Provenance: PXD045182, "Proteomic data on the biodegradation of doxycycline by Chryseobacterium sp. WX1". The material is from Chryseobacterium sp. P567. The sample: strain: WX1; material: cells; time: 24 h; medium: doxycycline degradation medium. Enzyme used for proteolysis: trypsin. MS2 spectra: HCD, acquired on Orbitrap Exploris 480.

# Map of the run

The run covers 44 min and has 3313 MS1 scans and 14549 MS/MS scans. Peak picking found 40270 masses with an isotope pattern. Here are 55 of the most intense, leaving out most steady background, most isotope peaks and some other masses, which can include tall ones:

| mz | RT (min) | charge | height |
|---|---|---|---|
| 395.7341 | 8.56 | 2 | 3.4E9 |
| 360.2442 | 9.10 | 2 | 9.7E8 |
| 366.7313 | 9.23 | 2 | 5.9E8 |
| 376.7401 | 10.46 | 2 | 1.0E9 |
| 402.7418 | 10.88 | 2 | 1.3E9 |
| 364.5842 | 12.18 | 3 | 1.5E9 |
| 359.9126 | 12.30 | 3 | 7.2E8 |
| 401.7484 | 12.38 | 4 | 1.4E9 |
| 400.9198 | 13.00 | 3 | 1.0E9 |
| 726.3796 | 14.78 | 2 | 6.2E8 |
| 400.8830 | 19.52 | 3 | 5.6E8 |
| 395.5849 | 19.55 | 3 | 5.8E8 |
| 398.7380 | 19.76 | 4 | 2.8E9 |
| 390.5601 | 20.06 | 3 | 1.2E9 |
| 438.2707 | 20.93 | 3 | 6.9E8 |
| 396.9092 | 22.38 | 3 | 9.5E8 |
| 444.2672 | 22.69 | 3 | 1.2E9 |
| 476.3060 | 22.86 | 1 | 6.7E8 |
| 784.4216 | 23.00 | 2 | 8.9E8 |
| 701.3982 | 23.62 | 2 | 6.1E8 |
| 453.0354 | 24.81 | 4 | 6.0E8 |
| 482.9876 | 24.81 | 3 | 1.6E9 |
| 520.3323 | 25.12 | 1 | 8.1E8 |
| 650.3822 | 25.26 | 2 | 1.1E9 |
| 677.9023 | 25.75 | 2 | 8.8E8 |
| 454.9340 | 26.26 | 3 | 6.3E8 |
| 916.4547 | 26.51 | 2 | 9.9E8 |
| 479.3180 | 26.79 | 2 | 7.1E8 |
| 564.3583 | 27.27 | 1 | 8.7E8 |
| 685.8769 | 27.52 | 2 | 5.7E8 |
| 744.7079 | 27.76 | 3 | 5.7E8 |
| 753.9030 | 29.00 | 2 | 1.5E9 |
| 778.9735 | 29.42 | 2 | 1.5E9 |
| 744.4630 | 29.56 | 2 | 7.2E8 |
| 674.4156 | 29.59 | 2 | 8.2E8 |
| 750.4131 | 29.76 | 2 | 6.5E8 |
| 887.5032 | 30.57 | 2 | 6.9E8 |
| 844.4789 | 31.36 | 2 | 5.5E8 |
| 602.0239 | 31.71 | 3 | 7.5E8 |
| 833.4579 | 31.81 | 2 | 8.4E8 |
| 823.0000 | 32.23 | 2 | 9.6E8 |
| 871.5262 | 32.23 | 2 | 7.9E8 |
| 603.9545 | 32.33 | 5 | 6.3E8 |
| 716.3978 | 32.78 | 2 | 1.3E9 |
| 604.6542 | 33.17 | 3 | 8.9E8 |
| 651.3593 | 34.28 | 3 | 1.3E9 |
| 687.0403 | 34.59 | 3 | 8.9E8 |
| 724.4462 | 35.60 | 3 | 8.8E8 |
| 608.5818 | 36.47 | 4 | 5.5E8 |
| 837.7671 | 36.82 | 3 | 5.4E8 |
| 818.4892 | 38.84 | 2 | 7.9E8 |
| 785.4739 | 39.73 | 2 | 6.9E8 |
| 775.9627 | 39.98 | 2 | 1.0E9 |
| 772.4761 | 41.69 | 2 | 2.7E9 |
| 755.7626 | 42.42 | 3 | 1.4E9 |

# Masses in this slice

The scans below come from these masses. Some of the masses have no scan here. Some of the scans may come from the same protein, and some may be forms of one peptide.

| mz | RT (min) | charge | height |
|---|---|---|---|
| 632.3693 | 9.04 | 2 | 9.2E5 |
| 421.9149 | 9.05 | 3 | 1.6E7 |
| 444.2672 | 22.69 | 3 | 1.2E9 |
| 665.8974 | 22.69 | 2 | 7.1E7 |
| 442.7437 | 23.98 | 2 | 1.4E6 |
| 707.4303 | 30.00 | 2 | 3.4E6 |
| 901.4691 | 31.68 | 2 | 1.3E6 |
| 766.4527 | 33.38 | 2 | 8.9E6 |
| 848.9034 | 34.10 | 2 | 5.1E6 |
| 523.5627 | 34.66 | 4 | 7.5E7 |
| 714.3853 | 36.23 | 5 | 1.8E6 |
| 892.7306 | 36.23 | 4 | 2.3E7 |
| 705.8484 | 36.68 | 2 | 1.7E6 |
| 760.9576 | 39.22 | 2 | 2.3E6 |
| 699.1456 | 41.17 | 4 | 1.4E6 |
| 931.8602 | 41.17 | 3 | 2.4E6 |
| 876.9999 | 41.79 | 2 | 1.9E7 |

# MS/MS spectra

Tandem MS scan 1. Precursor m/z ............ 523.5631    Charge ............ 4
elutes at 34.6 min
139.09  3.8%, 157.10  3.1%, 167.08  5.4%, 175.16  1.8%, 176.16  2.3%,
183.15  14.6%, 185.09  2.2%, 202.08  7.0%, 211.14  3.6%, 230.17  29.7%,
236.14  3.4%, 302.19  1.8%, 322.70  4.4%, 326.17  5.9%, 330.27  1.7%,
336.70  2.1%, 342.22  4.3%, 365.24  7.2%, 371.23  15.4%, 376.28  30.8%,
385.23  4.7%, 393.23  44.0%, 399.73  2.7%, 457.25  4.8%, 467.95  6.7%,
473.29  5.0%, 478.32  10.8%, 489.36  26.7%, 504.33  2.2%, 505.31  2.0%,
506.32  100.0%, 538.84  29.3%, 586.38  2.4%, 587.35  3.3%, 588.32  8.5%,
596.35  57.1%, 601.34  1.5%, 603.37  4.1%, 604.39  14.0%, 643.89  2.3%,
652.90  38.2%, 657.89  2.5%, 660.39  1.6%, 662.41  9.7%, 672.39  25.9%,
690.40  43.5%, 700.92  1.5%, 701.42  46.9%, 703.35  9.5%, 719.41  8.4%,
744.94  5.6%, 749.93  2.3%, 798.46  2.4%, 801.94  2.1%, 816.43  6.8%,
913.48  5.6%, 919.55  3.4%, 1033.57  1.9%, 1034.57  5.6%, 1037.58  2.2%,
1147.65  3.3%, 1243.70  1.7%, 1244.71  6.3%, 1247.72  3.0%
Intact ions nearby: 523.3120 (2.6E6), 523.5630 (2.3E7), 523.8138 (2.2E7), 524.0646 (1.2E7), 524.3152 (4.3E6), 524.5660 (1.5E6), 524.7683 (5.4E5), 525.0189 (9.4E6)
Assigned peaks:
  376.28 y1 +K(tmt)
  489.36 y2 +I
  604.39 y3 +D
  719.41 y4 +D
  538.84 y5++ +K(tmt)
  596.35 y6++ +D
  652.90 y7++ +L
  701.42 y8++ +P
  467.95 y8+++
  744.94 y9++ +S
  393.23 b1 +(tmt)-Y
  506.32 b2 +L
  603.37 b3 +P
  690.40 b4 +S
  801.94 b10++
  586.38 y3-H2O
  587.35 y6-H2O++
  643.89 y7-H2O++
  672.39 b4-H2O
  365.24 a1
  478.32 a2
  662.41 a4
  157.10 internal PS-CO
  167.08 internal PS-H2O
  183.15 internal LP-CO
  185.09 internal PS
  211.14 internal LP
  326.17 internal PLD
  473.29 internal DK(tmt)
  588.32 internal DK(tmt)D
  703.35 internal DK(tmt)DD
  798.46 internal PLDK(tmt)D
  913.48 internal PLDK(tmt)DD
  230.17 intact tag
Possible peptides:
1. (tmt)-YLPSPLDK(tmt)DDIK(tmt) | confident, 99%

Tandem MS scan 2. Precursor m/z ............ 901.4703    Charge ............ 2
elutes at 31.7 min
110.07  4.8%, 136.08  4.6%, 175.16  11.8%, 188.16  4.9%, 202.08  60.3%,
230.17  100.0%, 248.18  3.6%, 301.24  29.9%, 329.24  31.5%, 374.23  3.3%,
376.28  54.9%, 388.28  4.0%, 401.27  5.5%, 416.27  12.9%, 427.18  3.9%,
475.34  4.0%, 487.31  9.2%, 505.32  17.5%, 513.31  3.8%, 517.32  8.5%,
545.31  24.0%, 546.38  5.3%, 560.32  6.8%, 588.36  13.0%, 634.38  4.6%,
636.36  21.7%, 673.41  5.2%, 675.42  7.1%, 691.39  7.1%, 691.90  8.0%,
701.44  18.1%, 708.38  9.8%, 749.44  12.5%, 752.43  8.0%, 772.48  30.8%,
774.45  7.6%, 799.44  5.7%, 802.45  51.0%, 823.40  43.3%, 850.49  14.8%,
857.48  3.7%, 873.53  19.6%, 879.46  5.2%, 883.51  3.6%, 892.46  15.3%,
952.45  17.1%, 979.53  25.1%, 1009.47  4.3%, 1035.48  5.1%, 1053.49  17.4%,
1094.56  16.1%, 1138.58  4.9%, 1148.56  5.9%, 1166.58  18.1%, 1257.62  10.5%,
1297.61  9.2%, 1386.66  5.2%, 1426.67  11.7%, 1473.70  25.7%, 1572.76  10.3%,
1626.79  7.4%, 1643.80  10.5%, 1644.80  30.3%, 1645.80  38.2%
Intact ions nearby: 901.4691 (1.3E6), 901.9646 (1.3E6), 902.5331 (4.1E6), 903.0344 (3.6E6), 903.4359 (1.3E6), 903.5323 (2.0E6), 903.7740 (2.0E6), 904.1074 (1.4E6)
Assigned peaks:
  376.28 y1 +K(tmt)
  505.32 y2 +E
  636.36 y3 +M
  749.44 y4 +L
  850.49 y5 +T
  979.53 y6 +E
  1094.56 y7 +D
  1257.62 y8 +Y
  1386.66 y9 +E
  1473.70 y10 +S
  329.24 b1 +(tmt)-V
  416.27 b2 +S
  545.31 b3 +E
  708.38 b4 +Y
  823.40 b5 +D
  952.45 b6 +E
  1053.49 b7 +T
  1166.58 b8 +L
  1297.61 b9 +M
  1426.67 b10 +E
  487.31 y2-H2O
  1035.48 b7-H2O
  1148.56 b8-H2O
  301.24 a1
  388.28 a2
  517.32 a3
  1138.58 a8
  892.46 p-H2O++
  136.08 imm(Y)
  230.17 intact tag
Possible peptides:
1. (tmt)-VSEYDETLMEK(tmt) | confident, 99%

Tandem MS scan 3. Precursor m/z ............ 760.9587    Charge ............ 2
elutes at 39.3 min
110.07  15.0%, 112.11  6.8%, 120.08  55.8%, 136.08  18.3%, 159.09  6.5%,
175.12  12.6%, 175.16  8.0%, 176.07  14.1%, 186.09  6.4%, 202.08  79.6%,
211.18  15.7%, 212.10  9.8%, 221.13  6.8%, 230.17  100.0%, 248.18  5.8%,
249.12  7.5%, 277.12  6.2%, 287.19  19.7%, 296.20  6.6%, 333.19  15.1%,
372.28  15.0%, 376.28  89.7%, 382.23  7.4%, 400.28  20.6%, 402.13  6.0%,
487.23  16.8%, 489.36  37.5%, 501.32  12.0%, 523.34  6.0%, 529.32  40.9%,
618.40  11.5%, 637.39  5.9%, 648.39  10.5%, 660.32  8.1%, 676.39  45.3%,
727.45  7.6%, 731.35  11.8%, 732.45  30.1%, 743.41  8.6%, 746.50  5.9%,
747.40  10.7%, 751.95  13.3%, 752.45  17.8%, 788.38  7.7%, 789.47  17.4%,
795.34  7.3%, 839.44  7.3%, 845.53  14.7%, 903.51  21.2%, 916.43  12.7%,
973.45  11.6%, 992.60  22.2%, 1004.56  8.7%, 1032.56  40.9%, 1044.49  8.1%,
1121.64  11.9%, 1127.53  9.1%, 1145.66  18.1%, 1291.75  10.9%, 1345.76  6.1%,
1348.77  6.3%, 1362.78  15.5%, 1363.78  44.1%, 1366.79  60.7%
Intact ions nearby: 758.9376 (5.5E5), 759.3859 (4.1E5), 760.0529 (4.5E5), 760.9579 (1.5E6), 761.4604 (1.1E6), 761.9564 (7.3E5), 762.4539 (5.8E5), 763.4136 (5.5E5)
Assigned peaks:
  376.28 y1 +K(tmt)
  489.36 y2 +I
  618.40 y3 +E
  732.45 y4 +N
  845.53 y5 +I
  992.60 y6 +F
  1121.64 y7 +E
  287.19 b1 +(tmt)-G
  400.28 b2 +L
  529.32 b3 +E
  676.39 b4 +F
  789.47 b5 +I
  903.51 b6 +N
  1032.56 b7 +E
  372.28 a2
  501.32 a3
  648.39 a4
  1004.56 a7
  751.95 p-H2O++
  752.45 p-NH3++
  249.12 internal EF-CO
  277.12 internal EF
  120.08 imm(F)
  230.17 intact tag
Possible peptides:
1. (tmt)-GLEFINEIK(tmt) | confident, 99%

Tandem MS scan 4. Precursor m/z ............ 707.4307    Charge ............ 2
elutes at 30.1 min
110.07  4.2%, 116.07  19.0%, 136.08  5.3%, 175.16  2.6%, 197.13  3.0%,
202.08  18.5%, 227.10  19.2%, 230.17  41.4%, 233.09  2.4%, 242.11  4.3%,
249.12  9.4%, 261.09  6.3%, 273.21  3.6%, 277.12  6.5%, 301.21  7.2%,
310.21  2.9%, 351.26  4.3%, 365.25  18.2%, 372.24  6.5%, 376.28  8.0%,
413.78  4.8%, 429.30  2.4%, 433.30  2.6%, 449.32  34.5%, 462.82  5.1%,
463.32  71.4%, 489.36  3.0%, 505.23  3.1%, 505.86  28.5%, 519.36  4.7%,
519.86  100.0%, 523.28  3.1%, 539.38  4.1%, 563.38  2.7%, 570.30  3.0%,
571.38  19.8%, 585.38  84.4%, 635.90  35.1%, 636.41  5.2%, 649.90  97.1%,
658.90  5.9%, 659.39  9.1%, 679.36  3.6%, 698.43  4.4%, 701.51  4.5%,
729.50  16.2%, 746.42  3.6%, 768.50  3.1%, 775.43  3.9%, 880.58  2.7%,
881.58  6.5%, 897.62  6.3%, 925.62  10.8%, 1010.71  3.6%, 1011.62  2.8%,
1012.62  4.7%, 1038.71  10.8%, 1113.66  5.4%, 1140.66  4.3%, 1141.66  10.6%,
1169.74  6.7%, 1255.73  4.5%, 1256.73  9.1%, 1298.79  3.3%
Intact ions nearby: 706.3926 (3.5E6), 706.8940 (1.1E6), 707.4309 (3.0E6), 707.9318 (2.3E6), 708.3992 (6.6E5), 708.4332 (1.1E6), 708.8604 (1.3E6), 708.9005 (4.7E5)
Assigned peaks:
  116.07 y1 +P
  1113.66 y8
  301.21 b1 +(tmt)-A
  372.24 b2 +A
  729.50 b3 +K(tmt)
  413.78 b4++ +P
  925.62 b5 +V
  463.32 b5++
  1038.71 b6 +I
  519.86 b6++
  1169.74 b7 +M
  585.38 b7++
  1298.79 b8 +E
  649.90 b8++
  227.10 y2-H2O
  570.30 y5-H2O
  273.21 a1
  701.51 a3
  897.62 a5
  1010.71 a6
  698.43 p-H2O++
  197.13 internal PV
  233.09 internal ME-CO
  261.09 internal ME
  310.21 internal PVI
  429.30 internal AK(tmt)
  230.17 intact tag
Possible peptides:
1. (tmt)-AAK(tmt)PVIMEP | confident, 99%

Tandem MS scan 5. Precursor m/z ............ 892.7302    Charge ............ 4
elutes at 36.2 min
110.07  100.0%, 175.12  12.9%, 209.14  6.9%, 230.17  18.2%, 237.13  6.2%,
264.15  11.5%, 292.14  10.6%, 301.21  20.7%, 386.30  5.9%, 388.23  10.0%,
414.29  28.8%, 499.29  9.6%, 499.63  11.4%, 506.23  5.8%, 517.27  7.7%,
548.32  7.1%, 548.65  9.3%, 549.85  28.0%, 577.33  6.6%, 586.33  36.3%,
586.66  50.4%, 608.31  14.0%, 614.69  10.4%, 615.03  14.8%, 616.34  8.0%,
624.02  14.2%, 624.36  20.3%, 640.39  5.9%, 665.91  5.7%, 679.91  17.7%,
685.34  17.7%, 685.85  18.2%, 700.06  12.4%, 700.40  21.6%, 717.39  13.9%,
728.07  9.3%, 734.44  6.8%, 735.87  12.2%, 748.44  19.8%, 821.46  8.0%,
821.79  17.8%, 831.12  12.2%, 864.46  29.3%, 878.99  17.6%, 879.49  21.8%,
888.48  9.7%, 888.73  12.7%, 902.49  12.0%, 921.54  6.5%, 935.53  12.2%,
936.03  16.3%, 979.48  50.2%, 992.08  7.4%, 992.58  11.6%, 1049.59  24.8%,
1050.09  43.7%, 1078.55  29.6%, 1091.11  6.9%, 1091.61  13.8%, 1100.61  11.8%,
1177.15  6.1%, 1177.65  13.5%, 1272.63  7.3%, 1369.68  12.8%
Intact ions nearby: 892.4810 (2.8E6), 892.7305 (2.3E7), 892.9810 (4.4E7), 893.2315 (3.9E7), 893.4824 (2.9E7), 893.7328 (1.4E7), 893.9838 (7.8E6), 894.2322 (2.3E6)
Assigned peaks:
  175.12 y1 +R
  388.23 y3 +VN
  517.27 y4 +E
  616.34 y5 +V
  717.39 y6 +T
  864.46 y7 +F
  979.48 y8 +D
  1078.55 y9 +V
  608.31 y10++ +H
  1272.63 y11 +G
  1369.68 y12 +P
  685.34 y12++
  735.87 y13++ +T
  301.21 b1 +(tmt)-A
  414.29 b2 +L
  640.39 b4 +PE
  549.85 b6++ +TK(tmt)
  679.91 b8++ +PY
  748.44 b9++ +H
  499.29 b9+++
  548.32 b10+++ +F
  878.99 b11++ +N
  586.33 b11+++
  935.53 b12++ +I
  624.02 b12+++
  992.08 b13++ +I
  1049.59 b14++ +D
  700.06 b14+++
  1177.15 b17++ +TPG
  1091.11 b15-H2O++
  1091.61 b15-NH3++
  386.30 a2
  888.48 p-NH3++++
  209.14 internal HV-CO
  237.13 internal HV
  292.14 internal PGH
  506.23 internal PGHVD
  110.07 imm(H)
  230.17 intact tag
  499.63 b9+++ iso1
  548.65 b10+++ iso1
  586.66 b11+++ iso1
  624.36 b12+++ iso1
  685.85 y12++ iso1
  700.40 b14+++ iso1
  879.49 b11++ iso1
  888.73 p-NH3++++ iso1
  936.03 b12++ iso1
  992.58 b13++ iso1
  1050.09 b14++ iso1
  1177.65 b17++ iso1
Possible peptides:
1. (tmt)-ALPETK(tmt)PYHFNIIDTPGHVDFTVEVNR | confident, 99%

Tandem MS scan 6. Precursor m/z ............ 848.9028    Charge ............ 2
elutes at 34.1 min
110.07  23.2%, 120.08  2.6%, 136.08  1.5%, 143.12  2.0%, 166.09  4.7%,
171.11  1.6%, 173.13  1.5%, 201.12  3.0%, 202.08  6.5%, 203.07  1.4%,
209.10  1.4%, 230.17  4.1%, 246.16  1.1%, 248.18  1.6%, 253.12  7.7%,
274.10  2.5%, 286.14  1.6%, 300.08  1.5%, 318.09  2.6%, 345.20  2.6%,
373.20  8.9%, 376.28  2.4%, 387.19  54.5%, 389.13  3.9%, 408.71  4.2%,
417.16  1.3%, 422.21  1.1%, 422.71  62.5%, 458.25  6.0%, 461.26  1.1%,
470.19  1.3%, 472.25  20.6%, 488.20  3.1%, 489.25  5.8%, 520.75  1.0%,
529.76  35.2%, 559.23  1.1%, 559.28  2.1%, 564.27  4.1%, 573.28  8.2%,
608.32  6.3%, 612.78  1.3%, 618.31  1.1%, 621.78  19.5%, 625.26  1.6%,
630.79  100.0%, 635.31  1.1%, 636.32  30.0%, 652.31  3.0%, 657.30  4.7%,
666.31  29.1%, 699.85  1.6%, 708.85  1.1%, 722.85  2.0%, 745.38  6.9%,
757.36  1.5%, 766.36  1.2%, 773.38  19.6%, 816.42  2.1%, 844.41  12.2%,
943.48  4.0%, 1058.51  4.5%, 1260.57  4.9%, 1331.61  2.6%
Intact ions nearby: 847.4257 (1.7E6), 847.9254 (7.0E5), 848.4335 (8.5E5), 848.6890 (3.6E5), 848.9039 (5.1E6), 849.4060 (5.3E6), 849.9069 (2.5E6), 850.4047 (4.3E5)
Assigned peaks:
  166.09 y1 +F
  253.12 y2 +S
  345.20 b1 +(tmt)-D
  489.25 b3 +GS
  636.32 b4 +F
  773.38 b5 +H
  844.41 b6 +A
  943.48 b7 +V
  472.25 b7++
  1058.51 b8 +D
  529.76 b8++
  573.28 b9++ +S
  1260.57 b10 +D
  630.79 b10++
  1331.61 b11 +A
  666.31 b11++
  722.85 b12++ +L
  766.36 b13++ +S
  618.31 b4-H2O
  520.75 b8-H2O++
  564.27 b9-H2O++
  621.78 b10-H2O++
  657.30 b11-H2O++
  757.36 b13-H2O++
  461.26 a3
  608.32 a4
  745.38 a5
  816.42 a6
  143.12 internal AV-CO
  171.11 internal AV
  173.13 internal LS-CO
  201.12 internal LS
  203.07 internal DS
  209.10 internal HA
  274.10 internal SDA
  286.14 internal AVD
  300.08 internal DSD-H2O
  318.09 internal DSD
  389.13 internal DSDA
  417.16 internal VDSD
  110.07 imm(H)
  120.08 imm(F)
  230.17 intact tag
Possible peptides:
1. (tmt)-DGSFHAVDSDALSF | confident, 99%

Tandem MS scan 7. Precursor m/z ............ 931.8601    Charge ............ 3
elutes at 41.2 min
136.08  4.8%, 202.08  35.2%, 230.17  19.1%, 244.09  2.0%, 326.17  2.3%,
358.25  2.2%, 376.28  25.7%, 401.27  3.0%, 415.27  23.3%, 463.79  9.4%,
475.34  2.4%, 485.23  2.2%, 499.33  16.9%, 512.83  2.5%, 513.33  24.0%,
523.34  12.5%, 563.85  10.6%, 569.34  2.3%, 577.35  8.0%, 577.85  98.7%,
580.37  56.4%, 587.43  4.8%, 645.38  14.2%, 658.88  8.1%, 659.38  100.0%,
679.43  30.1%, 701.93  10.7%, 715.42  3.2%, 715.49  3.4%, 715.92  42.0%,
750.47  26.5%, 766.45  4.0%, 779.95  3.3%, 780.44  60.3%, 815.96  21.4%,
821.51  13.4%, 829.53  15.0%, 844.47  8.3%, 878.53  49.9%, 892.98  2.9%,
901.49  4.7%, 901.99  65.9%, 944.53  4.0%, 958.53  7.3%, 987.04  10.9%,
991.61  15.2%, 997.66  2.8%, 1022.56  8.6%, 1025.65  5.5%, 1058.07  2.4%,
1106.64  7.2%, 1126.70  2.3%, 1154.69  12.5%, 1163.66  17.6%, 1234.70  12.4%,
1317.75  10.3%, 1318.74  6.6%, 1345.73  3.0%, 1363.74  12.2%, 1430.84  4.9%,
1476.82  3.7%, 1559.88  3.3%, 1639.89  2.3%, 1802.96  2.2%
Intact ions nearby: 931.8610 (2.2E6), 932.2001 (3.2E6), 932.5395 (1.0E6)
Assigned peaks:
  376.28 y1 +K(tmt)
  523.34 y2 +F
  580.37 y3 +G
  679.43 y4 +V
  750.47 y5 +A
  821.51 y6 +A
  878.53 y7 +G
  991.61 y8 +I
  1106.64 y9 +D
  1163.66 y10 +G
  1234.70 y11 +A
  1363.74 y12 +E
  1476.82 y13 +I
  1639.89 y14 +Y
  587.43 b1 +(tmt)-K(tmt)
  715.49 b2 +Q
  358.25 b2++
  829.53 b3 +N
  415.27 b3++
  463.79 b4++ +P
  1025.65 b5 +V
  513.33 b5++
  1154.69 b6 +E
  577.85 b6++
  1317.75 b7 +Y
  659.38 b7++
  1430.84 b8 +I
  715.92 b8++
  1559.88 b9 +E
  780.44 b9++
  815.96 b10++ +A
  844.47 b11++ +G
  1802.96 b12 +D
  901.99 b12++
  958.53 b13++ +I
  987.04 b14++ +G
  1022.56 b15++ +A
  1058.07 b16++ +A
  1345.73 y12-H2O
  569.34 b6-NH3++
  892.98 b12-H2O++
  997.66 a5
  1126.70 a6
  244.09 internal AGD
  326.17 internal PVE
  136.08 imm(Y)
  230.17 intact tag
Possible peptides:
1. (tmt)-K(tmt)QNPVEYIEAGDIGAAVGFK(tmt) | confident, 99%

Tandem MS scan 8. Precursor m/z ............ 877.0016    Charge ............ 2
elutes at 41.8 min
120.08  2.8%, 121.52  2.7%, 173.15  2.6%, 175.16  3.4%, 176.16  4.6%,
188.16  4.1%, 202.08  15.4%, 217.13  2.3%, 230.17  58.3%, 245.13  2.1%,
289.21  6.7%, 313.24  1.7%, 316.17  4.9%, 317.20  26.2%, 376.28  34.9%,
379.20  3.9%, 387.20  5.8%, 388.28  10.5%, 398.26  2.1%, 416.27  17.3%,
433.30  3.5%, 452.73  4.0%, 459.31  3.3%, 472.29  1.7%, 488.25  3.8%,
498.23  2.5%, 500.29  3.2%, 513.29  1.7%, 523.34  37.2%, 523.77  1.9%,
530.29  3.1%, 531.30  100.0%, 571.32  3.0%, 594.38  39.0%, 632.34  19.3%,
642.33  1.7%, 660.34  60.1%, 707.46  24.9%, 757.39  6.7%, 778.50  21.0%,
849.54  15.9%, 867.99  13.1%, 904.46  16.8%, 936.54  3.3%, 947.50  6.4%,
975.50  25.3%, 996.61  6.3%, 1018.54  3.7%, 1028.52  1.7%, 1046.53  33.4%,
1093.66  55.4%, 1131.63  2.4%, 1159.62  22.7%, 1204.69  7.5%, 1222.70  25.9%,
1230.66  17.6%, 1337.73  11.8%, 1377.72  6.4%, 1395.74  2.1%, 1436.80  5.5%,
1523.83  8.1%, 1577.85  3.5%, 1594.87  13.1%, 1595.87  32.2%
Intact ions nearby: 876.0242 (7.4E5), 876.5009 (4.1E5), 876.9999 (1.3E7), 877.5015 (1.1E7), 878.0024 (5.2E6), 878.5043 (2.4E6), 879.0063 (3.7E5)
Assigned peaks:
  376.28 y1 +K(tmt)
  523.34 y2 +F
  594.38 y3 +A
  707.46 y4 +L
  778.50 y5 +A
  849.54 y6 +A
  996.61 y7 +F
  1093.66 y8 +P
  1222.70 y9 +E
  1337.73 y10 +D
  1436.80 y11 +V
  317.20 b1 +(tmt)-S
  416.27 b2 +V
  531.30 b3 +D
  660.34 b4 +E
  757.39 b5 +P
  904.46 b6 +F
  975.50 b7 +A
  1046.53 b8 +A
  1159.62 b9 +L
  1230.66 b10 +A
  1377.72 b11 +F
  1204.69 y9-H2O
  398.26 b2-H2O
  513.29 b3-H2O
  642.33 b4-H2O
  1028.52 b8-H2O
  289.21 a1
  388.28 a2
  632.34 a4
  947.50 a7
  1018.54 a8
  1131.63 a9
  867.99 p-H2O++
  217.13 internal PF-CO
  245.13 internal PF
  316.17 internal PFA
  387.20 internal PFAA
  500.29 internal PFAAL
  571.32 internal PFAALA
  120.08 imm(F)
  230.17 intact tag
Possible peptides:
1. (tmt)-SVDEPFAALAFK(tmt) | confident, 99%

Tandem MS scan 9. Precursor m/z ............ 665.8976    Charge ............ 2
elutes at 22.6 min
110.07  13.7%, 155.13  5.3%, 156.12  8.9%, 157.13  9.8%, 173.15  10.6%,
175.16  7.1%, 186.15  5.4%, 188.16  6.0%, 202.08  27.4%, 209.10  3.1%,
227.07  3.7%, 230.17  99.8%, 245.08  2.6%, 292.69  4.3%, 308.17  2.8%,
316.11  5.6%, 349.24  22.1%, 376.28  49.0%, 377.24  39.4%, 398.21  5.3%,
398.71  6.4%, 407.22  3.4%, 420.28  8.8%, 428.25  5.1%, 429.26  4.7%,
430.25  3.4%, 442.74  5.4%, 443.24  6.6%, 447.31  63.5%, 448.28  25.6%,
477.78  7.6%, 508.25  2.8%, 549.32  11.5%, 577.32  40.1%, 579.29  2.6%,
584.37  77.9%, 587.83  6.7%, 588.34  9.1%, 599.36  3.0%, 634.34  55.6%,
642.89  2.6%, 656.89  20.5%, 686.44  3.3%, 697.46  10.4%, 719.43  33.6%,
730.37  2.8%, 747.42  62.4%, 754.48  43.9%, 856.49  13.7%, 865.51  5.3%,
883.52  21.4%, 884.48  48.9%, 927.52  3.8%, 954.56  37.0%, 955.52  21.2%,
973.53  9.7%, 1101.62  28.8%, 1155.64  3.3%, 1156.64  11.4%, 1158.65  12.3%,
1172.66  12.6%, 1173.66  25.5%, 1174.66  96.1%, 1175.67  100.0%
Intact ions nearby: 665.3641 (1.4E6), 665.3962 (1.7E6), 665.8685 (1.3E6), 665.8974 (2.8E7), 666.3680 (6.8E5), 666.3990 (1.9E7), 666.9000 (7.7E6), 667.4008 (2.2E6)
Assigned peaks:
  376.28 y1 +K(tmt)
  447.31 y2 +A
  584.37 y3 +H
  697.46 y4 +I
  754.48 y5 +G
  883.52 y6 +E
  954.56 y7 +A
  477.78 y7++
  377.24 b1 +(tmt)-F
  448.28 b2 +A
  577.32 b3 +E
  634.34 b4 +G
  747.42 b5 +I
  884.48 b6 +H
  442.74 b6++
  955.52 b7 +A
  865.51 y6-H2O
  349.24 a1
  420.28 a2
  549.32 a3
  719.43 a5
  856.49 a6
  927.52 a7
  656.89 p-H2O++
  209.10 internal HA
  308.17 internal GIH
  110.07 imm(H)
  230.17 intact tag
Possible peptides:
1. (tmt)-FAEGIHAK(tmt) | confident, 99%

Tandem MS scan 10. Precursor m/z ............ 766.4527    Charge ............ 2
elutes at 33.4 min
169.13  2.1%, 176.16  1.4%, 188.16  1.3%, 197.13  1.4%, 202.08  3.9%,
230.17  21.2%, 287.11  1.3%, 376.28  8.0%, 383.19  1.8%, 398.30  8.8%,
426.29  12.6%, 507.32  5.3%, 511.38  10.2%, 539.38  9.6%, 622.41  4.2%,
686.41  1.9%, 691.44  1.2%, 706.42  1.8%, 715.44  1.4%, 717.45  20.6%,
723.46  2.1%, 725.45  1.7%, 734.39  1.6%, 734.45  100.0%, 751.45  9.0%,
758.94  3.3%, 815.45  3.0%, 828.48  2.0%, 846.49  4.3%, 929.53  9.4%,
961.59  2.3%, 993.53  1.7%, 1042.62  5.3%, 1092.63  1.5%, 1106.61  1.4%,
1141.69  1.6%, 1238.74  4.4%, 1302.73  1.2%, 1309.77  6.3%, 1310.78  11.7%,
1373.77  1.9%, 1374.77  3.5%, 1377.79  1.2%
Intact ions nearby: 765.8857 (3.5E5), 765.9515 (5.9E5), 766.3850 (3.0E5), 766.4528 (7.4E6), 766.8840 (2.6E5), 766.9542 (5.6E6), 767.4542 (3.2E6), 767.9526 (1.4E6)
Assigned peaks:
  376.28 y1 +K(tmt)
  507.32 y2 +M
  717.45 y4 +PI
  846.49 y5 +E
  993.53 y6 +M(ox)
  1106.61 y7 +I
  426.29 b2 +(tmt)-PV
  539.38 b3 +I
  686.41 b4 +M(ox)
  815.45 b5 +E
  828.48 y5-H2O
  929.53 y6-CH4SO
  1042.62 y7-CH4SO
  1141.69 y8-CH4SO
  622.41 b4-CH4SO
  751.45 b5-CH4SO
  961.59 b7-CH4SO
  1092.63 b8-CH4SO
  398.30 a2
  511.38 a3
  734.45 p-CH4SO++
  230.17 intact tag
Possible peptides:
1. (tmt)-PVIM(ox)EPIMK(tmt) | confident, 99%

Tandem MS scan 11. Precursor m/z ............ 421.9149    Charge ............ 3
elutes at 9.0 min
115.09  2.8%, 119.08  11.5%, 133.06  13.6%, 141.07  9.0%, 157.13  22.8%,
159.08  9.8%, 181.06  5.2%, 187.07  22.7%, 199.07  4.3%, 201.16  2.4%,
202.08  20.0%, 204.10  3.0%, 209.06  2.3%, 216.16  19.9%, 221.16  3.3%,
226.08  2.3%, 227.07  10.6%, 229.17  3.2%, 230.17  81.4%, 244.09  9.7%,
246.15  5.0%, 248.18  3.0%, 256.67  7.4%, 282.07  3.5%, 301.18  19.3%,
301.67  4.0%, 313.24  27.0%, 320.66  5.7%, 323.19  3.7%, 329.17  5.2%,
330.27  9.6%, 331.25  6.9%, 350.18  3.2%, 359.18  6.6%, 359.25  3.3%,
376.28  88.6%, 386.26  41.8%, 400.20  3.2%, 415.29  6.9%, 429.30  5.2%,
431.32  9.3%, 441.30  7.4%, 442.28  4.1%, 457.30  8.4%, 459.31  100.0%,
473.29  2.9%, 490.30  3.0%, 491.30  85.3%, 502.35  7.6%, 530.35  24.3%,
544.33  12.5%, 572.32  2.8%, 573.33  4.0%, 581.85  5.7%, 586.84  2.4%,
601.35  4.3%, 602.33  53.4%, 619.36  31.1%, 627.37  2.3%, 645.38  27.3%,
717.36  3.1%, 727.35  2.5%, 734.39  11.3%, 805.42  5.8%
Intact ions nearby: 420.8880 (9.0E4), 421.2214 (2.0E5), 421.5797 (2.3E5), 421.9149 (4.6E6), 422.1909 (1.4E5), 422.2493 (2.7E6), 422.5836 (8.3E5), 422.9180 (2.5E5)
Assigned peaks:
  376.28 y1 +K(tmt)
  491.30 y2 +D
  246.15 y2++
  619.36 y3 +Q
  734.39 y4 +D
  805.42 y5 +A
  581.85 y6++ +K(tmt)
  459.31 b2 +TK(tmt)
  530.35 b3 +A
  645.38 b4 +D
  323.19 b4++
  359.25 y1-NH3
  473.29 y2-H2O
  601.35 y3-H2O
  602.33 y3-NH3
  301.18 y3-H2O++
  301.67 y3-NH3++
  717.36 y4-NH3
  359.18 y4-NH3++
  573.33 y6-NH3++
  441.30 b2-H2O
  442.28 b2-NH3
  221.16 b2-H2O++
  256.67 b3-H2O++
  627.37 b4-H2O
  431.32 a2
  502.35 a3
  159.08 internal AD-CO
  187.07 internal AD
  244.09 internal DQ
  429.30 internal K(tmt)A
  544.33 internal K(tmt)AD
  230.17 intact tag
Possible peptides:
1. TK(tmt)ADQDK(tmt) | confident, 99%

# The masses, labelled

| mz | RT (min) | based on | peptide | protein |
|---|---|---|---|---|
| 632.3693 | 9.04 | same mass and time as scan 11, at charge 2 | TK(tmt)ADQDK(tmt) | fusA |
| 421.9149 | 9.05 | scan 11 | TK(tmt)ADQDK(tmt) | fusA |
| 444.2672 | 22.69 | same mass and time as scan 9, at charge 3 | (tmt)-FAEGIHAK(tmt) | a variant or close relative of aceA |
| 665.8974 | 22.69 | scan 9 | (tmt)-FAEGIHAK(tmt) | a variant or close relative of aceA |
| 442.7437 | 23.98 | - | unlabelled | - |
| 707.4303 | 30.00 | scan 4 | (tmt)-AAK(tmt)PVIMEP | fusA |
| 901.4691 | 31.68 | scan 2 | (tmt)-VSEYDETLMEK(tmt) | fusA |
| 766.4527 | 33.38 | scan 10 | (tmt)-PVIM(ox)EPIMK(tmt) | fusA |
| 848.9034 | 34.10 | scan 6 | (tmt)-DGSFHAVDSDALSF | fusA |
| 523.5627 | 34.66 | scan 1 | (tmt)-YLPSPLDK(tmt)DDIK(tmt) | fusA |
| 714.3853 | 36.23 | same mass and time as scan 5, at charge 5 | (tmt)-ALPETK(tmt)PYHFNIIDTPGHVDFTVEVNR | fusA |
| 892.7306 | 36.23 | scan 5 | (tmt)-ALPETK(tmt)PYHFNIIDTPGHVDFTVEVNR | fusA |
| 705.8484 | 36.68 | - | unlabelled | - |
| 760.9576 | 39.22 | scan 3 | (tmt)-GLEFINEIK(tmt) | fusA |
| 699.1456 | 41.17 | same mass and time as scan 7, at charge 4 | (tmt)-K(tmt)QNPVEYIEAGDIGAAVGFK(tmt) | fusA |
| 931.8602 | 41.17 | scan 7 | (tmt)-K(tmt)QNPVEYIEAGDIGAAVGFK(tmt) | fusA |
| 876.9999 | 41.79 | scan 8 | (tmt)-SVDEPFAALAFK(tmt) | fusA |

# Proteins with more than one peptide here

- Scans 1, 2, 3, 4, 5, 6, 7, 8, 10 and 11: 10 peptides of Elongation factor G (fusA, A0A411DNN3, Chryseobacterium indologenes). These scans cover residues 79-105, 230-240, 290-301, 316-327, 374-393, 428-434, 534-542, 581-594 and 608-619 of its 705 residues.